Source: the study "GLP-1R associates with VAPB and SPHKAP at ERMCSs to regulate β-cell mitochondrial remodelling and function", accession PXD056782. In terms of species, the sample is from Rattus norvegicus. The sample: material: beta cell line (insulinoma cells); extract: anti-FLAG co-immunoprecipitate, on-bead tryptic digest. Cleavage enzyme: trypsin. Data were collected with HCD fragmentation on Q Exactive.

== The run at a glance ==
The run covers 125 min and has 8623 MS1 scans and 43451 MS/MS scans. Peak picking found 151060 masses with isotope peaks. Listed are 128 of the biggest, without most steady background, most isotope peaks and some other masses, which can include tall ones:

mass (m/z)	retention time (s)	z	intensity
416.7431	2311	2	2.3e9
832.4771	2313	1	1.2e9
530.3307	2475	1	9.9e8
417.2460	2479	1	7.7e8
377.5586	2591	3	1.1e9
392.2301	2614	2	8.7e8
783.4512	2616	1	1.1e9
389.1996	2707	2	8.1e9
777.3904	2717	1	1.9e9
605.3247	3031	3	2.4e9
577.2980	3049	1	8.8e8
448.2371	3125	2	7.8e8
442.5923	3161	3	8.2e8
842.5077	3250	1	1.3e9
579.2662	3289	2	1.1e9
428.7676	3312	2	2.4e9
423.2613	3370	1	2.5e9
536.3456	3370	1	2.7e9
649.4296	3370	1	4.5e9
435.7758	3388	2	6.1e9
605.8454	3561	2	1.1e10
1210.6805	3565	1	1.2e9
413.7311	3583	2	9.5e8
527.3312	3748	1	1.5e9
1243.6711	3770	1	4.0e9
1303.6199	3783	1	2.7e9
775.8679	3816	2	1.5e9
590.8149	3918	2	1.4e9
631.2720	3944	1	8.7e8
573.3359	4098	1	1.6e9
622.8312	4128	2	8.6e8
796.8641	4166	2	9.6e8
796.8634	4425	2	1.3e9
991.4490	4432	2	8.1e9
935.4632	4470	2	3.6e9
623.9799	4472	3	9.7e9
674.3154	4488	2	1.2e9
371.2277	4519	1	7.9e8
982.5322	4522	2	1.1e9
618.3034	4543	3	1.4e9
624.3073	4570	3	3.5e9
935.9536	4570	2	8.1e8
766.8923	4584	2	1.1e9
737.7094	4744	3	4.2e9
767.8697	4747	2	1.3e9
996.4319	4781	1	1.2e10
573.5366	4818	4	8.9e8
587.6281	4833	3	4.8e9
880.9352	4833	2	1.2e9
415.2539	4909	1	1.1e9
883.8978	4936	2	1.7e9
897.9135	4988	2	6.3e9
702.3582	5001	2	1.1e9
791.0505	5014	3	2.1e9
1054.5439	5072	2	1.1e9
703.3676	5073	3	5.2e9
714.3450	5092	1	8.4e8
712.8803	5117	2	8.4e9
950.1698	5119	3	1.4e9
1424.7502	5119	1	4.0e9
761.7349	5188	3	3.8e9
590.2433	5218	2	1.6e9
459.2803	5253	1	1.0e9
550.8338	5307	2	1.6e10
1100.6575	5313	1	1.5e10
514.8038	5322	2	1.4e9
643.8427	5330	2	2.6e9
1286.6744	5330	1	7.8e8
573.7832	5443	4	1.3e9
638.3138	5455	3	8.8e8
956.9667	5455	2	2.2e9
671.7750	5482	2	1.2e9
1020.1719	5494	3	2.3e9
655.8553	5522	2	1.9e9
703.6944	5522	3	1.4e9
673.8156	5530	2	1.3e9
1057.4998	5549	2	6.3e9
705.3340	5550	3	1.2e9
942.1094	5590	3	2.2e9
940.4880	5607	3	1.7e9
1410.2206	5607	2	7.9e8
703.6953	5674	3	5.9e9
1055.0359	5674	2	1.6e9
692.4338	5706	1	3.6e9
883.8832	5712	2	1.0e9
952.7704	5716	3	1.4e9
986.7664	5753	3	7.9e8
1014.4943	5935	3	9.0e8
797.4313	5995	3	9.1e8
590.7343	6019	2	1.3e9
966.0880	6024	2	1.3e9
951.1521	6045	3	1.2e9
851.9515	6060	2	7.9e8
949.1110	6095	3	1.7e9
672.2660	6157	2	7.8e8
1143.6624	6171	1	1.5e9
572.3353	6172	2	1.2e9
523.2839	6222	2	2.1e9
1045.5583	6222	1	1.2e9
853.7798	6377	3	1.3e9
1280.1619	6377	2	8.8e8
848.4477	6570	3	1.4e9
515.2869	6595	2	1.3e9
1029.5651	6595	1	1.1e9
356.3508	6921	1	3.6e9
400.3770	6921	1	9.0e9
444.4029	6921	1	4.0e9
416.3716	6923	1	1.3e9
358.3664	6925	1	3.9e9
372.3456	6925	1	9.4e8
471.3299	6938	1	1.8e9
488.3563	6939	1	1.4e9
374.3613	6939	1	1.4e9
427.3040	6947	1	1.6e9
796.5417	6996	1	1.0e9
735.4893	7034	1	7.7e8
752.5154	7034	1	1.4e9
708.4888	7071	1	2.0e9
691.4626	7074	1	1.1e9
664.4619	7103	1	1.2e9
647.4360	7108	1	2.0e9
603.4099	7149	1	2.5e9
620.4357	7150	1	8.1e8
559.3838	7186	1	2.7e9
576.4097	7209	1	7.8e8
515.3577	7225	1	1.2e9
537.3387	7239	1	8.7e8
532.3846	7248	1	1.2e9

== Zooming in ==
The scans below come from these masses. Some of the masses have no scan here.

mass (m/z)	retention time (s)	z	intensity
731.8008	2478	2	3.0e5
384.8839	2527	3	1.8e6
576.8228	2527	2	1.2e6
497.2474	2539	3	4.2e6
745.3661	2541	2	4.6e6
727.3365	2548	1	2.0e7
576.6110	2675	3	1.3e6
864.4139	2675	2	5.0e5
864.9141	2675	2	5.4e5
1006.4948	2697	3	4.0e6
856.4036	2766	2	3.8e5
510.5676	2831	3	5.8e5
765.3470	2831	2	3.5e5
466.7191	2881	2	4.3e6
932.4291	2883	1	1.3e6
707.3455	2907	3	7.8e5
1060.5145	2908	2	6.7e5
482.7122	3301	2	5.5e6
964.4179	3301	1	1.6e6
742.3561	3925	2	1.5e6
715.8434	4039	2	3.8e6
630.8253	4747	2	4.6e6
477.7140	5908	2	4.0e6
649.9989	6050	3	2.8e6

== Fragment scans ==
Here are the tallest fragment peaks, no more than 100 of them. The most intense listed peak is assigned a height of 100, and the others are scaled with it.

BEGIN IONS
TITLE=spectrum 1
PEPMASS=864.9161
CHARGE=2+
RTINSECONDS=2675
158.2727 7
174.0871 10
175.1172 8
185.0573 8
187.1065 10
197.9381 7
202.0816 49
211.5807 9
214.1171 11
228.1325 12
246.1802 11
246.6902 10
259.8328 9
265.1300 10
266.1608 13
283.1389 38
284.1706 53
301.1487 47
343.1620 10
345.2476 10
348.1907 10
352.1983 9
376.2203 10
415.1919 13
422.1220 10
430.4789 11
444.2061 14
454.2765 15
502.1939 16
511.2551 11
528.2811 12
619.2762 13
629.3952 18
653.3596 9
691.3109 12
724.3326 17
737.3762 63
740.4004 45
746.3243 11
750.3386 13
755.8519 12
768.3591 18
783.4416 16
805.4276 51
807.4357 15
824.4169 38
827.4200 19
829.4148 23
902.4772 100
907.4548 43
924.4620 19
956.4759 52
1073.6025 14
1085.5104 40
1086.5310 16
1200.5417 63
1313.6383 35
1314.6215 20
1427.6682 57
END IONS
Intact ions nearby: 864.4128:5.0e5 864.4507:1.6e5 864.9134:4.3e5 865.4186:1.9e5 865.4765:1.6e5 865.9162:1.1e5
Proposed sequence: NSVNLDESESAQAVHK picked at isotope +1 (confident)
Identified fragments: y2 284.1706, y4 454.2765, y7 740.4004, y9 956.4759, y10 1085.5104, y11 1200.5417, y12 1313.6383, y13 1427.6682, b2 202.0816, b3 301.1487, b4 415.1919, b5 528.2811, y2-H2O 266.1608, b2-NH3 185.0573, b3-H2O 283.1389, b5-NH3 511.2551, a2 174.0871, int(SV) 187.1065, int(VN) 214.1171, int(NL) 228.1325, int(NLD) 343.1620

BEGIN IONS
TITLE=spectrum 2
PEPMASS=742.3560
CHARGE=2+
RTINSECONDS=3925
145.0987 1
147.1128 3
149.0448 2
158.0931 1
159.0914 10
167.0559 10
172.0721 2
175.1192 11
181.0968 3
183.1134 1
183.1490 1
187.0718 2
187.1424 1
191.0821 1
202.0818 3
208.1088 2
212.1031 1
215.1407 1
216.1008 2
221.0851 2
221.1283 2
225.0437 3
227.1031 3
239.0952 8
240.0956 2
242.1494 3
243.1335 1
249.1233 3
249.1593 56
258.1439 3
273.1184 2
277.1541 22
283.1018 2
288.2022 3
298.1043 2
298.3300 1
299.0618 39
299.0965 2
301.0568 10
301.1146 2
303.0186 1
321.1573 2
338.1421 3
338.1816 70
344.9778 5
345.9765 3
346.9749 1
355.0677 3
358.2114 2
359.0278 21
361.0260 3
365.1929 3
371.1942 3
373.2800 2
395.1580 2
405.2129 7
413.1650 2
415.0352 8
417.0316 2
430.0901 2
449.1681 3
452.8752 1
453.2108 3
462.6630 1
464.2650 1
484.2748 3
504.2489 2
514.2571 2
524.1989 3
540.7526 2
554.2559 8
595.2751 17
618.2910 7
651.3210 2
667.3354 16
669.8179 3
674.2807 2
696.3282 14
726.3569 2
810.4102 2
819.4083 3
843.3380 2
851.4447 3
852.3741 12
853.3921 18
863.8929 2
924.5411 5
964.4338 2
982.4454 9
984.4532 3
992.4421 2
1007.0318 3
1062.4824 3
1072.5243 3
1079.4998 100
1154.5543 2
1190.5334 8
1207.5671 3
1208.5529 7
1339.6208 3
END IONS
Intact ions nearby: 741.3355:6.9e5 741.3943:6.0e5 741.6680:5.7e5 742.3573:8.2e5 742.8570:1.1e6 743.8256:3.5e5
Proposed sequence: YIQPEGEITDYR (confident)
Identified fragments: y1 175.1192, y2 338.1816, y3 453.2108, y4 554.2559, y5 667.3354, y8 982.4454, y9 1079.4998, y10 1207.5671, b2 277.1541, b3 405.2129, y1-NH3 158.0931, y2-NH3 321.1573, y8-H2O 964.4338, y10-NH3 1190.5334, y10-H2O²⁺ 595.2751, a2 249.1593, int(EG) 187.0718, int(IT-CO) 187.1424, int(IT) 215.1407, int(PE) 227.1031, int(IQ) 242.1494, int(EI) 243.1335, int(PEGE) 413.1650

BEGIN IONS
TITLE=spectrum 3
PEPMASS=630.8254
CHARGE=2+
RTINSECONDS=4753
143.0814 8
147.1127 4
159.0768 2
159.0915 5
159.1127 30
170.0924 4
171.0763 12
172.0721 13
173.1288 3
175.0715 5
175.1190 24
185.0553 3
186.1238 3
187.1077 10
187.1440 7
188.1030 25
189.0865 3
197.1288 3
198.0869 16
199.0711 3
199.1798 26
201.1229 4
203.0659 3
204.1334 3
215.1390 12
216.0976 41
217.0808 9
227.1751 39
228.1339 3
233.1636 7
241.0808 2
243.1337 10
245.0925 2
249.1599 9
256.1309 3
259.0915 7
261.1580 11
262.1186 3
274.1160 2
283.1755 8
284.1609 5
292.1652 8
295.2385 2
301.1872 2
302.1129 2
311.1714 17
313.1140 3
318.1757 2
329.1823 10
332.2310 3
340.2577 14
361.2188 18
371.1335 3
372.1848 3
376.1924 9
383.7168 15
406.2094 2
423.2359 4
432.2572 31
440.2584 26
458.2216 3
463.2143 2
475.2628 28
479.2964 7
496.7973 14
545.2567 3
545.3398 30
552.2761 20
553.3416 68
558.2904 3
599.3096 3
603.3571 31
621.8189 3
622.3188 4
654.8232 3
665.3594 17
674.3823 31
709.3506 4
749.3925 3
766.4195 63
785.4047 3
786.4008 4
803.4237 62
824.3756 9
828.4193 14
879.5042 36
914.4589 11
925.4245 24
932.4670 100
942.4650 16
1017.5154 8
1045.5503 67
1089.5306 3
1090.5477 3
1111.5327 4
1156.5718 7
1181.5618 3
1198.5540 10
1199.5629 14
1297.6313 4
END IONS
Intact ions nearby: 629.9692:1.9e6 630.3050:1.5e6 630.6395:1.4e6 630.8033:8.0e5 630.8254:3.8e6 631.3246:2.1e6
Proposed sequence: NTLEEELASVR (confident)
Identified fragments: y1 175.1190, y3 361.2188, y4 432.2572, y5 545.3398, y6 674.3823, y7 803.4237, y8 932.4670, y9 1045.5503, b2 216.0976, b3 329.1823, b4 458.2216, y7-NH3 786.4008, y8-H2O 914.4589, b2-H2O 198.0869, b2-NH3 199.0711, b3-H2O 311.1714, a2 188.1030, a3 301.1872, precursor-H2O²⁺ 621.8189, precursor-H2O²⁺ 13C 622.3188
Probably co-isolated: GNFNYIEFTR, charge 2, m/z 630.80; its peaks: b2 172.0721, y3 423.2359, y4 552.2761, y5 665.3594, y6 828.4193, y7 942.4650, y8 1089.5306

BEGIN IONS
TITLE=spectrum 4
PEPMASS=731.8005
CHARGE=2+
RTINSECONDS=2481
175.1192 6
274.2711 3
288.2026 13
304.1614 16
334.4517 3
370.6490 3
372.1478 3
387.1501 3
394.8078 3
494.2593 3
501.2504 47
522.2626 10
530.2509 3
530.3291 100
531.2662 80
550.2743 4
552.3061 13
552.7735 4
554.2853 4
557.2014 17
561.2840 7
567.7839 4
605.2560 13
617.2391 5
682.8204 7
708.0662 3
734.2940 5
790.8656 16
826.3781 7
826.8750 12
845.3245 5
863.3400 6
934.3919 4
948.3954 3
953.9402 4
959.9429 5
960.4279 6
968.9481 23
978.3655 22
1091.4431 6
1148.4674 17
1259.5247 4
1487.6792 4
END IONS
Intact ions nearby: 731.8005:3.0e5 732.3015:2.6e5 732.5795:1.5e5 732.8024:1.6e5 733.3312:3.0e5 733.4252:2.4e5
Proposed sequence: ADQGLDEEGEDER (confident)
Identified fragments: y1 175.1192, y2 304.1614, y5 605.2560, y6 734.2940, y7 863.3400, y8 978.3655, y9 1091.4431, y10 1148.4674, b4 372.1478, y7-H2O 845.3245

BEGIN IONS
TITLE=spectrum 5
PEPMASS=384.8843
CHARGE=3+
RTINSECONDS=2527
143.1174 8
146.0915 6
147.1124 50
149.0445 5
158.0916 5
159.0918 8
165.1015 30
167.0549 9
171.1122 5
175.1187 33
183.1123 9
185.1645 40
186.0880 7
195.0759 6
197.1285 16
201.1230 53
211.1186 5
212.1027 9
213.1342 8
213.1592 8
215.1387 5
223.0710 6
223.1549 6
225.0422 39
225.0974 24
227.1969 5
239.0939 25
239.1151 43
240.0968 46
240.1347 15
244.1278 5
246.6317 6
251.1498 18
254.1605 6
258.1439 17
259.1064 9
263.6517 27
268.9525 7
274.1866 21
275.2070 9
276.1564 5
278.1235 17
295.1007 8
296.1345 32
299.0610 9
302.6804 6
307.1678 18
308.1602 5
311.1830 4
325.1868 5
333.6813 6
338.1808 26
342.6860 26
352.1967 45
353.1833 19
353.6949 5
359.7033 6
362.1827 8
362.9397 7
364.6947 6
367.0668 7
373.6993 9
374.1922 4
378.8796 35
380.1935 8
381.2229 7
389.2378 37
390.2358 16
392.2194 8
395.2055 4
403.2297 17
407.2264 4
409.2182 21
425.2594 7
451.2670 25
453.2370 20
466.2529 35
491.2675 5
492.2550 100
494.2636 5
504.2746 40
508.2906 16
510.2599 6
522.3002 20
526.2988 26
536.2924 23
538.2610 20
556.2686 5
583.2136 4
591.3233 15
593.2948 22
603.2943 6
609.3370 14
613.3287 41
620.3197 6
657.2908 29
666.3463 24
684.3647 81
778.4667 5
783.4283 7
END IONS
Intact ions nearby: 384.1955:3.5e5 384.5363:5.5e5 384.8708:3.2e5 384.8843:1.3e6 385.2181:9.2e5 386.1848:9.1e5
Proposed sequence: QQLVASHLEK (confident)
Identified fragments: y1 147.1124, y2 276.1564, y3 389.2378, y4 526.2988, y4²⁺ 263.6517, y5 613.3287, y5²⁺ 307.1678, y6 684.3647, y6²⁺ 342.6860, y7 783.4283, y7²⁺ 392.2194, y2-H2O 258.1439, y4-H2O 508.2906, y6-H2O²⁺ 333.6813, y9-NH3²⁺ 504.2746, b2-H2O 239.1151, b2-NH3 240.0968, b3-H2O 352.1967, b3-NH3 353.1833, b4-H2O 451.2670, b5-H2O 522.3002, b6-H2O 609.3370, b7-H2O²⁺ 373.6993, b7-NH3²⁺ 374.1922, precursor-H2O³⁺ 378.8796, int(VA-CO) 143.1174, int(VA) 171.1122, int(LV-CO) 185.1645, int(LV) 213.1592, int(HL-CO) 223.1549, int(SH) 225.0974, int(HL) 251.1498, int(ASH-H2O) 278.1235, int(ASH) 296.1345, int(SHL) 338.1808, int(HLE-H2O) 362.1827, int(HLE) 380.1935, int(VASH) 395.2055, int(ASHL) 409.2182

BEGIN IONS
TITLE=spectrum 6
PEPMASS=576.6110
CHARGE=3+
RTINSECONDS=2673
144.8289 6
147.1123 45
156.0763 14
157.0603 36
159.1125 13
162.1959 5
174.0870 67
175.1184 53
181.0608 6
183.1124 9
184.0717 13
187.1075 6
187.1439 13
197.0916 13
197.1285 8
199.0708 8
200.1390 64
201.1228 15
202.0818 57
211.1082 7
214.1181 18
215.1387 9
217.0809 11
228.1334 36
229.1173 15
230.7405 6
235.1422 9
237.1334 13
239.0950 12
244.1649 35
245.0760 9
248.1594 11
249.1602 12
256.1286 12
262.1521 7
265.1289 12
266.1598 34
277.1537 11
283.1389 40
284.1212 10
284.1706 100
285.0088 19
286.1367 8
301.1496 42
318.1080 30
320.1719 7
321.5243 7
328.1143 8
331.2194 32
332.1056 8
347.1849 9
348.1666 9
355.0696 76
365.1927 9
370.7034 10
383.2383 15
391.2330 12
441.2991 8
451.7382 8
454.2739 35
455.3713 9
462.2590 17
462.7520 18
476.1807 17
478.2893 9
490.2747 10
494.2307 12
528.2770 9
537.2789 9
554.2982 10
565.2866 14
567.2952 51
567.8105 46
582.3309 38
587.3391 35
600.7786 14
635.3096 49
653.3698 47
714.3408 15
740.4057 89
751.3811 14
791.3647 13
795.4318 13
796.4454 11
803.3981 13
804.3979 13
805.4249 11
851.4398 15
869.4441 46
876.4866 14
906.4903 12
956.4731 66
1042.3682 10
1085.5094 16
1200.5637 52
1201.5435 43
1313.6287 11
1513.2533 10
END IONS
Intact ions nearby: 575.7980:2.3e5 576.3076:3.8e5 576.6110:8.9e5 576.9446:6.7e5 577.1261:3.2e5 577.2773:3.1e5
Proposed sequence: NSVNLDESESAQAVHK (confident)
Identified fragments: y1 147.1123, y2 284.1706, y3 383.2383, y4 454.2739, y5 582.3309, y6 653.3698, y7 740.4057, y7²⁺ 370.7034, y8 869.4441, y9 956.4731, y10 1085.5094, y11 1200.5637, y11²⁺ 600.7786, y12 1313.6287, y13²⁺ 714.3408, b2 202.0818, b3 301.1496, b5 528.2770, b15²⁺ 791.3647, y2-H2O 266.1598, y8-H2O 851.4398, b2-H2O 184.0717, b3-H2O 283.1389, b3-NH3 284.1212, a2 174.0870, int(SV-CO) 159.1125, int(SV) 187.1075, int(ES-H2O) 199.0708, int(NL-CO) 200.1390, int(LD-CO) 201.1228, int(VN) 214.1181, int(ES) 217.0809, int(NL) 228.1334, int(LD) 229.1173, int(VH) 237.1334, int(DE) 245.0760, int(DES) 332.1056

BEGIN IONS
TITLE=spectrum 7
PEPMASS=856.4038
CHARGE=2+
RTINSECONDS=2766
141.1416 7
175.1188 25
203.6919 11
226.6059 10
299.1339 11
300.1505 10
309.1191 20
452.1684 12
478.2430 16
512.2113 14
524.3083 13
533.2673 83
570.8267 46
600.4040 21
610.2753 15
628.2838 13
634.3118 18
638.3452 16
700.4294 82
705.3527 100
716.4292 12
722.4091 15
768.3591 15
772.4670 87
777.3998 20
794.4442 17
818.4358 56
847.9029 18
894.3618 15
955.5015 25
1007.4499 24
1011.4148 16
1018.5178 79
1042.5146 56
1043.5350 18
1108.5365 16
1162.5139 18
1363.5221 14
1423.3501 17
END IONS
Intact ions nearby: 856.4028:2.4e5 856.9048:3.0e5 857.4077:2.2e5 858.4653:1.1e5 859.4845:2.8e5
Proposed sequence: [Gln->pyro-Glu]-QAGSANSASHLATPSSSR (fairly confident)
Identified fragments: y1 175.1188, y5 533.2673, y6 634.3118, y7 705.3527, y8 818.4358, y9 955.5015, y9²⁺ 478.2430, y10 1042.5146, b6 512.2113, b10 894.3618, b11 1007.4499, b4-H2O 309.1191, b13-NH3 1162.5139, precursor-NH3²⁺ 847.9029

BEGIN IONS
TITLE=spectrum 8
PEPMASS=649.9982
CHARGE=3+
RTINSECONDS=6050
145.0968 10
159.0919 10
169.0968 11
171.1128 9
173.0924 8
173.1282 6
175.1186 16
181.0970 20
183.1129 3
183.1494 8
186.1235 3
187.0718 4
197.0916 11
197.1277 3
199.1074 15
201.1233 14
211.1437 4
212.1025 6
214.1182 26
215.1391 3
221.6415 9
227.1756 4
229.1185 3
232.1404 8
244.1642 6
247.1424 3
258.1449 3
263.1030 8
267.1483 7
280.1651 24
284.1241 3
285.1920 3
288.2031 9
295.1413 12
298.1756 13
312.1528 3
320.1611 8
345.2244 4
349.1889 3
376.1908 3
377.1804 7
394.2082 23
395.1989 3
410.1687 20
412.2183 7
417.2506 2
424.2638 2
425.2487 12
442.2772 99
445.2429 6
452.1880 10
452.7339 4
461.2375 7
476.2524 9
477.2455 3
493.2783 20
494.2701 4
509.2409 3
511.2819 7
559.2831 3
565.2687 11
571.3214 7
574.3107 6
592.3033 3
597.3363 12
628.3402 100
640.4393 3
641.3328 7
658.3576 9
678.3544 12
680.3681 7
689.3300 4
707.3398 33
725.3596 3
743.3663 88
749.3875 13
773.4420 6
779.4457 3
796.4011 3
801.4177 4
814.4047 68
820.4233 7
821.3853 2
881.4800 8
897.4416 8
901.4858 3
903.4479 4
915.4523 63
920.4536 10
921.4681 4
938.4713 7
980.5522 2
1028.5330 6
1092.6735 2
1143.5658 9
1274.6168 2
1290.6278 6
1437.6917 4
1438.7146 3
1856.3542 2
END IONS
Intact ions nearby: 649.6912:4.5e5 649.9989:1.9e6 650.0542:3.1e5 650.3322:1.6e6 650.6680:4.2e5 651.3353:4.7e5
Proposed sequence: VNPTVFFDITADGEPLGR (confident)
Identified fragments: y1 175.1186, y2 232.1404, y3 345.2244, y4 442.2772, y4²⁺ 221.6415, y5 571.3214, y6 628.3402, y7 743.3663, y8 814.4047, y9 915.4523, y10 1028.5330, y11 1143.5658, y12 1290.6278, y13 1437.6917, b2 214.1182, b4 412.2183, b5 511.2819, b6 658.3576, b8 920.4536, y4-H2O 424.2638, y4-NH3 425.2487, y7-H2O 725.3596, y8-H2O 796.4011, y9-H2O 897.4416, b2-NH3 197.0916, b4-H2O 394.2082, b5-H2O 493.2783, b6-NH3 641.3328, a2 186.1235, int(TA-CO) 145.0968, int(LG) 171.1128, int(TA) 173.0924, int(TV-CO) 173.1282, int(PT-H2O) 181.0970, int(TV-H2O) 183.1129, int(PL-CO) 183.1494, int(AD) 187.0718, int(IT-H2O) 197.1277, int(PT) 199.1074, int(TV) 201.1233, int(PL) 211.1437, int(NP) 212.1025, int(IT) 215.1391, int(DI) 229.1185, int(VF) 247.1424, int(FD) 263.1030, int(FF-CO) 267.1483, int(PTV-H2O) 280.1651, int(GEP) 284.1241, int(FF) 295.1413, int(PTV) 298.1756, int(FFD) 410.1687, int(PTVF) 445.2429, int(VFFD) 509.2409, int(PTVFFD) 707.3398

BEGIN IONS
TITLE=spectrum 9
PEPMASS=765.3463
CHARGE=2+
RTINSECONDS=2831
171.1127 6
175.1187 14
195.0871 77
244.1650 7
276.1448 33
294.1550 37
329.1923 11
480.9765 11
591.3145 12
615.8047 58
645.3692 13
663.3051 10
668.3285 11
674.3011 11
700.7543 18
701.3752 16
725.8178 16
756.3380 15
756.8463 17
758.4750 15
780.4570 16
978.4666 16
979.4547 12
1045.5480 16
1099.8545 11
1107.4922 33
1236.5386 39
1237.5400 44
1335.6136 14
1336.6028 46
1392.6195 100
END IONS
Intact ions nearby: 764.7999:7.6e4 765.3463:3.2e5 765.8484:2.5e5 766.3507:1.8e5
Proposed sequence: HGVEEEEEYVGPR (confident)
Identified fragments: y1 175.1187, y3 329.1923, y5 591.3145, y9 1107.4922, y10 1236.5386, y11 1335.6136, y12 1392.6195, b2 195.0871, b3 294.1550, b3-H2O 276.1448, precursor-H2O²⁺ 756.3380, precursor-H2O²⁺ 13C 756.8463, y10 13C 1237.5400

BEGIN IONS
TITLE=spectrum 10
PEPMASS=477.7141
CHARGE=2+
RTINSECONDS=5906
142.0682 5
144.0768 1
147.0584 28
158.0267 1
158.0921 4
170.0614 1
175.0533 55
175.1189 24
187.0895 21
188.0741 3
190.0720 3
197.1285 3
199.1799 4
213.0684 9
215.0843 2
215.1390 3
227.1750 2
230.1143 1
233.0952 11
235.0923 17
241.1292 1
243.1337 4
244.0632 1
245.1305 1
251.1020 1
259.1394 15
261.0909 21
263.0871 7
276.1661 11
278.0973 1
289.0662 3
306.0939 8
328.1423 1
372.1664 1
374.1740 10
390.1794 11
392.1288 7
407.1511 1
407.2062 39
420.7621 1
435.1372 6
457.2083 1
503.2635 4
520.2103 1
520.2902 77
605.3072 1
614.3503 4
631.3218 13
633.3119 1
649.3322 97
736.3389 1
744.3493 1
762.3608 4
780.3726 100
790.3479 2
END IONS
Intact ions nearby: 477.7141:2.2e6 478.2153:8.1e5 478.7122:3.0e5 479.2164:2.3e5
Proposed sequence: not identified

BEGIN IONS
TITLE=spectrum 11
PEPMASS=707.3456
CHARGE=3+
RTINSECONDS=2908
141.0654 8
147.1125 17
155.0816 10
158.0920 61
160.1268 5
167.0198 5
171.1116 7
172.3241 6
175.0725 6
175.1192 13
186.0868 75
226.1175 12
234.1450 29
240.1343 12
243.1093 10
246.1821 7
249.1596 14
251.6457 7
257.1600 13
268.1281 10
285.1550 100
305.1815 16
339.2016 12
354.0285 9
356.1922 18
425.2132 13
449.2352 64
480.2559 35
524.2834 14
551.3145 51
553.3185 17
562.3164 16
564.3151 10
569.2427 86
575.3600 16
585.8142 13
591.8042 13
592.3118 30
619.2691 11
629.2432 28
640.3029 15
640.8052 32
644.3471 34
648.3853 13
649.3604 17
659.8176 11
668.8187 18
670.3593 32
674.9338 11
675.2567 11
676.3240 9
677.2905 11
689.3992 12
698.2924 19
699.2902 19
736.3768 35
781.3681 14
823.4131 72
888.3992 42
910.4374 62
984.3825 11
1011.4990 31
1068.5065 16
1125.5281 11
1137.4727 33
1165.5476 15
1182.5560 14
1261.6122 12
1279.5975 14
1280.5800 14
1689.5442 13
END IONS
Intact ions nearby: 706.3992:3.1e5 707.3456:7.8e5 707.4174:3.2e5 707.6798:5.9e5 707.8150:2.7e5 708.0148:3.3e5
Proposed sequence: NAVASVQNGPGGGTSSSSIGSASK (confident)
Identified fragments: y1 147.1125, y2 234.1450, y3 305.1815, y5 449.2352, y6 562.3164, y7 649.3604, y8 736.3768, y9 823.4131, y10 910.4374, y11 1011.4990, y12 1068.5065, y13 1125.5281, y14 1182.5560, y15 1279.5975, y15²⁺ 640.3029, y16²⁺ 668.8187, b2 186.0868, b3 285.1550, b4 356.1922, b7 670.3593, y14-NH3 1165.5476, y15-H2O 1261.6122, y16-H2O²⁺ 659.8176, y18-NH3²⁺ 781.3681, b3-NH3 268.1281, b5-H2O 425.2132, b6-H2O 524.2834, b15-NH3 1280.5800, a2 158.0920, a3 257.1600, int(GP) 155.0816, int(AV) 171.1116, int(SS) 175.0725, int(QN) 243.1093

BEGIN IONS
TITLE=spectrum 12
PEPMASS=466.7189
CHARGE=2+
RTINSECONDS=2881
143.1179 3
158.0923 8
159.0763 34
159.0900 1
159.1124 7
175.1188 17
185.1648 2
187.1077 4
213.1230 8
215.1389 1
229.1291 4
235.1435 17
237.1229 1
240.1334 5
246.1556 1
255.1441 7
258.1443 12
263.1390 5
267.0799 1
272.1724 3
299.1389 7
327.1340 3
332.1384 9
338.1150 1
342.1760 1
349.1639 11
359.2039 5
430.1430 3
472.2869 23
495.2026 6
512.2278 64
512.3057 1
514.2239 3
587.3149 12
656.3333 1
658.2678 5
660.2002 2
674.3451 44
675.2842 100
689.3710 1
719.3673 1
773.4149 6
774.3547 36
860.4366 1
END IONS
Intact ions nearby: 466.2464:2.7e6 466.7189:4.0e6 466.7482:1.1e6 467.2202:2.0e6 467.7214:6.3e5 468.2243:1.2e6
Proposed sequence: SAVYYCAR (confident)
Identified fragments: y1 175.1188, y2 246.1556, y3 349.1639, y4 512.2278, y5 675.2842, y6 774.3547, b2 159.0763, b3 258.1443, y1-NH3 158.0923, y2-NH3 229.1291, y3-NH3 332.1384, y4-NH3 495.2026, y5-NH3 658.2678, b3-H2O 240.1334, int(VY-CO) 235.1435, int(VY) 263.1390, int(YC) 267.0799, int(YY-CO) 299.1389, int(YY) 327.1340, int(YCA) 338.1150, int(YYC) 430.1430

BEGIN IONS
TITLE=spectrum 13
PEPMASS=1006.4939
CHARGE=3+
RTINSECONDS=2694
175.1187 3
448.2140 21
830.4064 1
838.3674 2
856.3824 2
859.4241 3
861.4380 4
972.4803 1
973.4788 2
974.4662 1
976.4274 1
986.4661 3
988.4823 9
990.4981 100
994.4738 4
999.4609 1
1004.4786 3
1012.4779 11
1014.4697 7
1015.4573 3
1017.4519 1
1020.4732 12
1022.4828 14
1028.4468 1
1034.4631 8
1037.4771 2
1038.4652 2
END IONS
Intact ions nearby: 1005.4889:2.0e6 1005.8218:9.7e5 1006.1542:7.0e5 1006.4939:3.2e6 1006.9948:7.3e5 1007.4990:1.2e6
Proposed sequence: no reliable match

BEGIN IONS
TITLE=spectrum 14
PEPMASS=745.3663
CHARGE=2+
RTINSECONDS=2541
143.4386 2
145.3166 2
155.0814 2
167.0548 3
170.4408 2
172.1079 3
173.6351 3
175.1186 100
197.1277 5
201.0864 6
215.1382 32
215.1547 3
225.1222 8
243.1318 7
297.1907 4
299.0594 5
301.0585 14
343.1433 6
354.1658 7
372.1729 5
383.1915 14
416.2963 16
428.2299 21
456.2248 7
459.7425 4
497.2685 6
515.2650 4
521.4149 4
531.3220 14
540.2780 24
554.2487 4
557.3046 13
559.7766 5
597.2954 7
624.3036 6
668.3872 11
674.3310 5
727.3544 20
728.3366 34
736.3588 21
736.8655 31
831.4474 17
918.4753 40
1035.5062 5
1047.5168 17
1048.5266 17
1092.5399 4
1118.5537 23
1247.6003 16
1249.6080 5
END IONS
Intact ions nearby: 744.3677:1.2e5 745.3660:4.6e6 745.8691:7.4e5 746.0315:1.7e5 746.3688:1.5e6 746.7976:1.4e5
Proposed sequence: ELEAESYHDIKR (confident)
Identified fragments: y1 175.1186, y3 416.2963, y4 531.3220, y5 668.3872, y6 831.4474, y7 918.4753, y7²⁺ 459.7425, y8 1047.5168, y9 1118.5537, y9²⁺ 559.7766, y10 1247.6003, y10²⁺ 624.3036, b2 243.1318, b3 372.1729, y8-H2O²⁺ 515.2650, b2-H2O 225.1222, b3-H2O 354.1658, b5-H2O 554.2487, a2 215.1382, precursor-H2O²⁺ 736.3588, int(EA) 201.0864, precursor-H2O²⁺ 13C 736.8655, y8 13C 1048.5266

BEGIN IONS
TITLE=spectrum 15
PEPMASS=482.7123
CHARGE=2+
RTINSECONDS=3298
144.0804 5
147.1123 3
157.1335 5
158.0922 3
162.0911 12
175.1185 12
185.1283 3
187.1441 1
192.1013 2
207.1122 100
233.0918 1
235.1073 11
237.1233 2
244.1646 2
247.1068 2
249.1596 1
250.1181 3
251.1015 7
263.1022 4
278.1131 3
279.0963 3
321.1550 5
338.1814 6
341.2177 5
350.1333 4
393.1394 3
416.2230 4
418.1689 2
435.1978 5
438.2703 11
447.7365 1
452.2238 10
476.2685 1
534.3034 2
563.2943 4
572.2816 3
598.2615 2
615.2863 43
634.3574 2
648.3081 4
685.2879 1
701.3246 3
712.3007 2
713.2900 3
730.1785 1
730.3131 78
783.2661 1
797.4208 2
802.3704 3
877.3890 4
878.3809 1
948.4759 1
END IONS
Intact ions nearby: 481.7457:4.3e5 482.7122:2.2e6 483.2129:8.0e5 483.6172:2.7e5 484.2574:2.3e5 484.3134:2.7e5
Proposed sequence: SFDYNYR (confident)
Identified fragments: y1 175.1185, y2 338.1814, y3 452.2238, y4 615.2863, y5 730.3131, y6 877.3890, b2 235.1073, b3 350.1333, y1-NH3 158.0922, y2-NH3 321.1550, y3-NH3 435.1978, y4-NH3 598.2615, y5-H2O 712.3007, y5-NH3 713.2900, a2 207.1122, int(YN-CO) 250.1181, int(DY-CO) 251.1015, int(FD) 263.1022, int(YN) 278.1131, int(DY) 279.0963, int(DYN) 393.1394

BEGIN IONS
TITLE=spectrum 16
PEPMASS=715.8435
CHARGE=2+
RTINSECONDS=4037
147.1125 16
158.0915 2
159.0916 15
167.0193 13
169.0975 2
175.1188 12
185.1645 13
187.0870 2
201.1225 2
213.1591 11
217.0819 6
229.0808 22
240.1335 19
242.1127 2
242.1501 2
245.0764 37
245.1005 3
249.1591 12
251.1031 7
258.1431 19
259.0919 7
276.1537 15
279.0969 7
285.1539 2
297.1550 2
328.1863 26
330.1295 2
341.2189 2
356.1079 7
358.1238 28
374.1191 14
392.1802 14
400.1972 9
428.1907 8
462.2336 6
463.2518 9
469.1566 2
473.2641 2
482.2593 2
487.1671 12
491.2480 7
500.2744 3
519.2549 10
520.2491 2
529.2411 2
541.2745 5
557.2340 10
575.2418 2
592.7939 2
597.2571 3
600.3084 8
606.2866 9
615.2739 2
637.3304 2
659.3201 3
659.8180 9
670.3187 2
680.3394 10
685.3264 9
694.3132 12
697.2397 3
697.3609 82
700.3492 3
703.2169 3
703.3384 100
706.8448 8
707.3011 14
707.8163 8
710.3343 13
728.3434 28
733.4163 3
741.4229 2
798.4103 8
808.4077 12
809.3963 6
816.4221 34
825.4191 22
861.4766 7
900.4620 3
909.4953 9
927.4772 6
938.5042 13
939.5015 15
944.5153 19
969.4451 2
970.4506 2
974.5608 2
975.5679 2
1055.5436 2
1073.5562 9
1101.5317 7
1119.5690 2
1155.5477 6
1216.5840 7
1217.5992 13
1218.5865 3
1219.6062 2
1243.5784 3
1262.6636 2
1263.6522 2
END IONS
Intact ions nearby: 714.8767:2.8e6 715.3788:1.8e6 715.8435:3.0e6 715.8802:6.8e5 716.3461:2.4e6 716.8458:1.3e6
Proposed sequence: [Acetyl]-ADEEKLPSGWEK (confident)
Identified fragments: y1 147.1125, y2 276.1537, y3 462.2336, y4 519.2549, y5 606.2866, y6 703.3384, y7 816.4221, y8 944.5153, y9 1073.5562, y11²⁺ 659.3201, b2 229.0808, b3 358.1238, b4 487.1671, b6 728.3434, b9 969.4451, y2-H2O 258.1431, y6-H2O 685.3264, y7-H2O 798.4103, y7-NH3²⁺ 400.1972, y9-H2O 1055.5436, y10-H2O²⁺ 592.7939, b4-H2O 469.1566, b5-H2O 597.2571, b6-H2O 710.3343, a3 330.1295, a6 700.3492, precursor-H2O²⁺ 706.8448, int(DE-CO) 217.0819, int(PSG) 242.1127, int(DE) 245.0764, int(EE) 259.0919, int(DEE-H2O) 356.1079, int(DEE) 374.1191, int(PSGW) 428.1907, int(PSGWE) 557.2340, imm W 159.0916, b9 13C 970.4506

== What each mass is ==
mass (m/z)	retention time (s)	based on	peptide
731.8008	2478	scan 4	ADQGLDEEGEDER
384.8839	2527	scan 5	QQLVASHLEK
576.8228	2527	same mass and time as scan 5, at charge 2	QQLVASHLEK
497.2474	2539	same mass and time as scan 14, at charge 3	ELEAESYHDIKR
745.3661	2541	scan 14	ELEAESYHDIKR
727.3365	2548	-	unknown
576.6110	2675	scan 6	NSVNLDESESAQAVHK
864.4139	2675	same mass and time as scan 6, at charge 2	NSVNLDESESAQAVHK
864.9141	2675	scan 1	NSVNLDESESAQAVHK picked at isotope +1
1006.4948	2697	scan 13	unknown
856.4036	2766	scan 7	[Gln->pyro-Glu]-QAGSANSASHLATPSSSR
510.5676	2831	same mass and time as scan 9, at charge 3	HGVEEEEEYVGPR
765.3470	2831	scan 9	HGVEEEEEYVGPR
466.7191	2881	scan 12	SAVYYCAR
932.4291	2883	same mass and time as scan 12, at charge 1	SAVYYCAR
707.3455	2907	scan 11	NAVASVQNGPGGGTSSSSIGSASK
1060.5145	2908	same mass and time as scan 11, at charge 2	NAVASVQNGPGGGTSSSSIGSASK
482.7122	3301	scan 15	SFDYNYR
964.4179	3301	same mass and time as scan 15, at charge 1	SFDYNYR
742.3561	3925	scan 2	YIQPEGEITDYR
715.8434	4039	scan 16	[Acetyl]-ADEEKLPSGWEK
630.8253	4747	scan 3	NTLEEELASVR
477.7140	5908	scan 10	unknown
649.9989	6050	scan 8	VNPTVFFDITADGEPLGR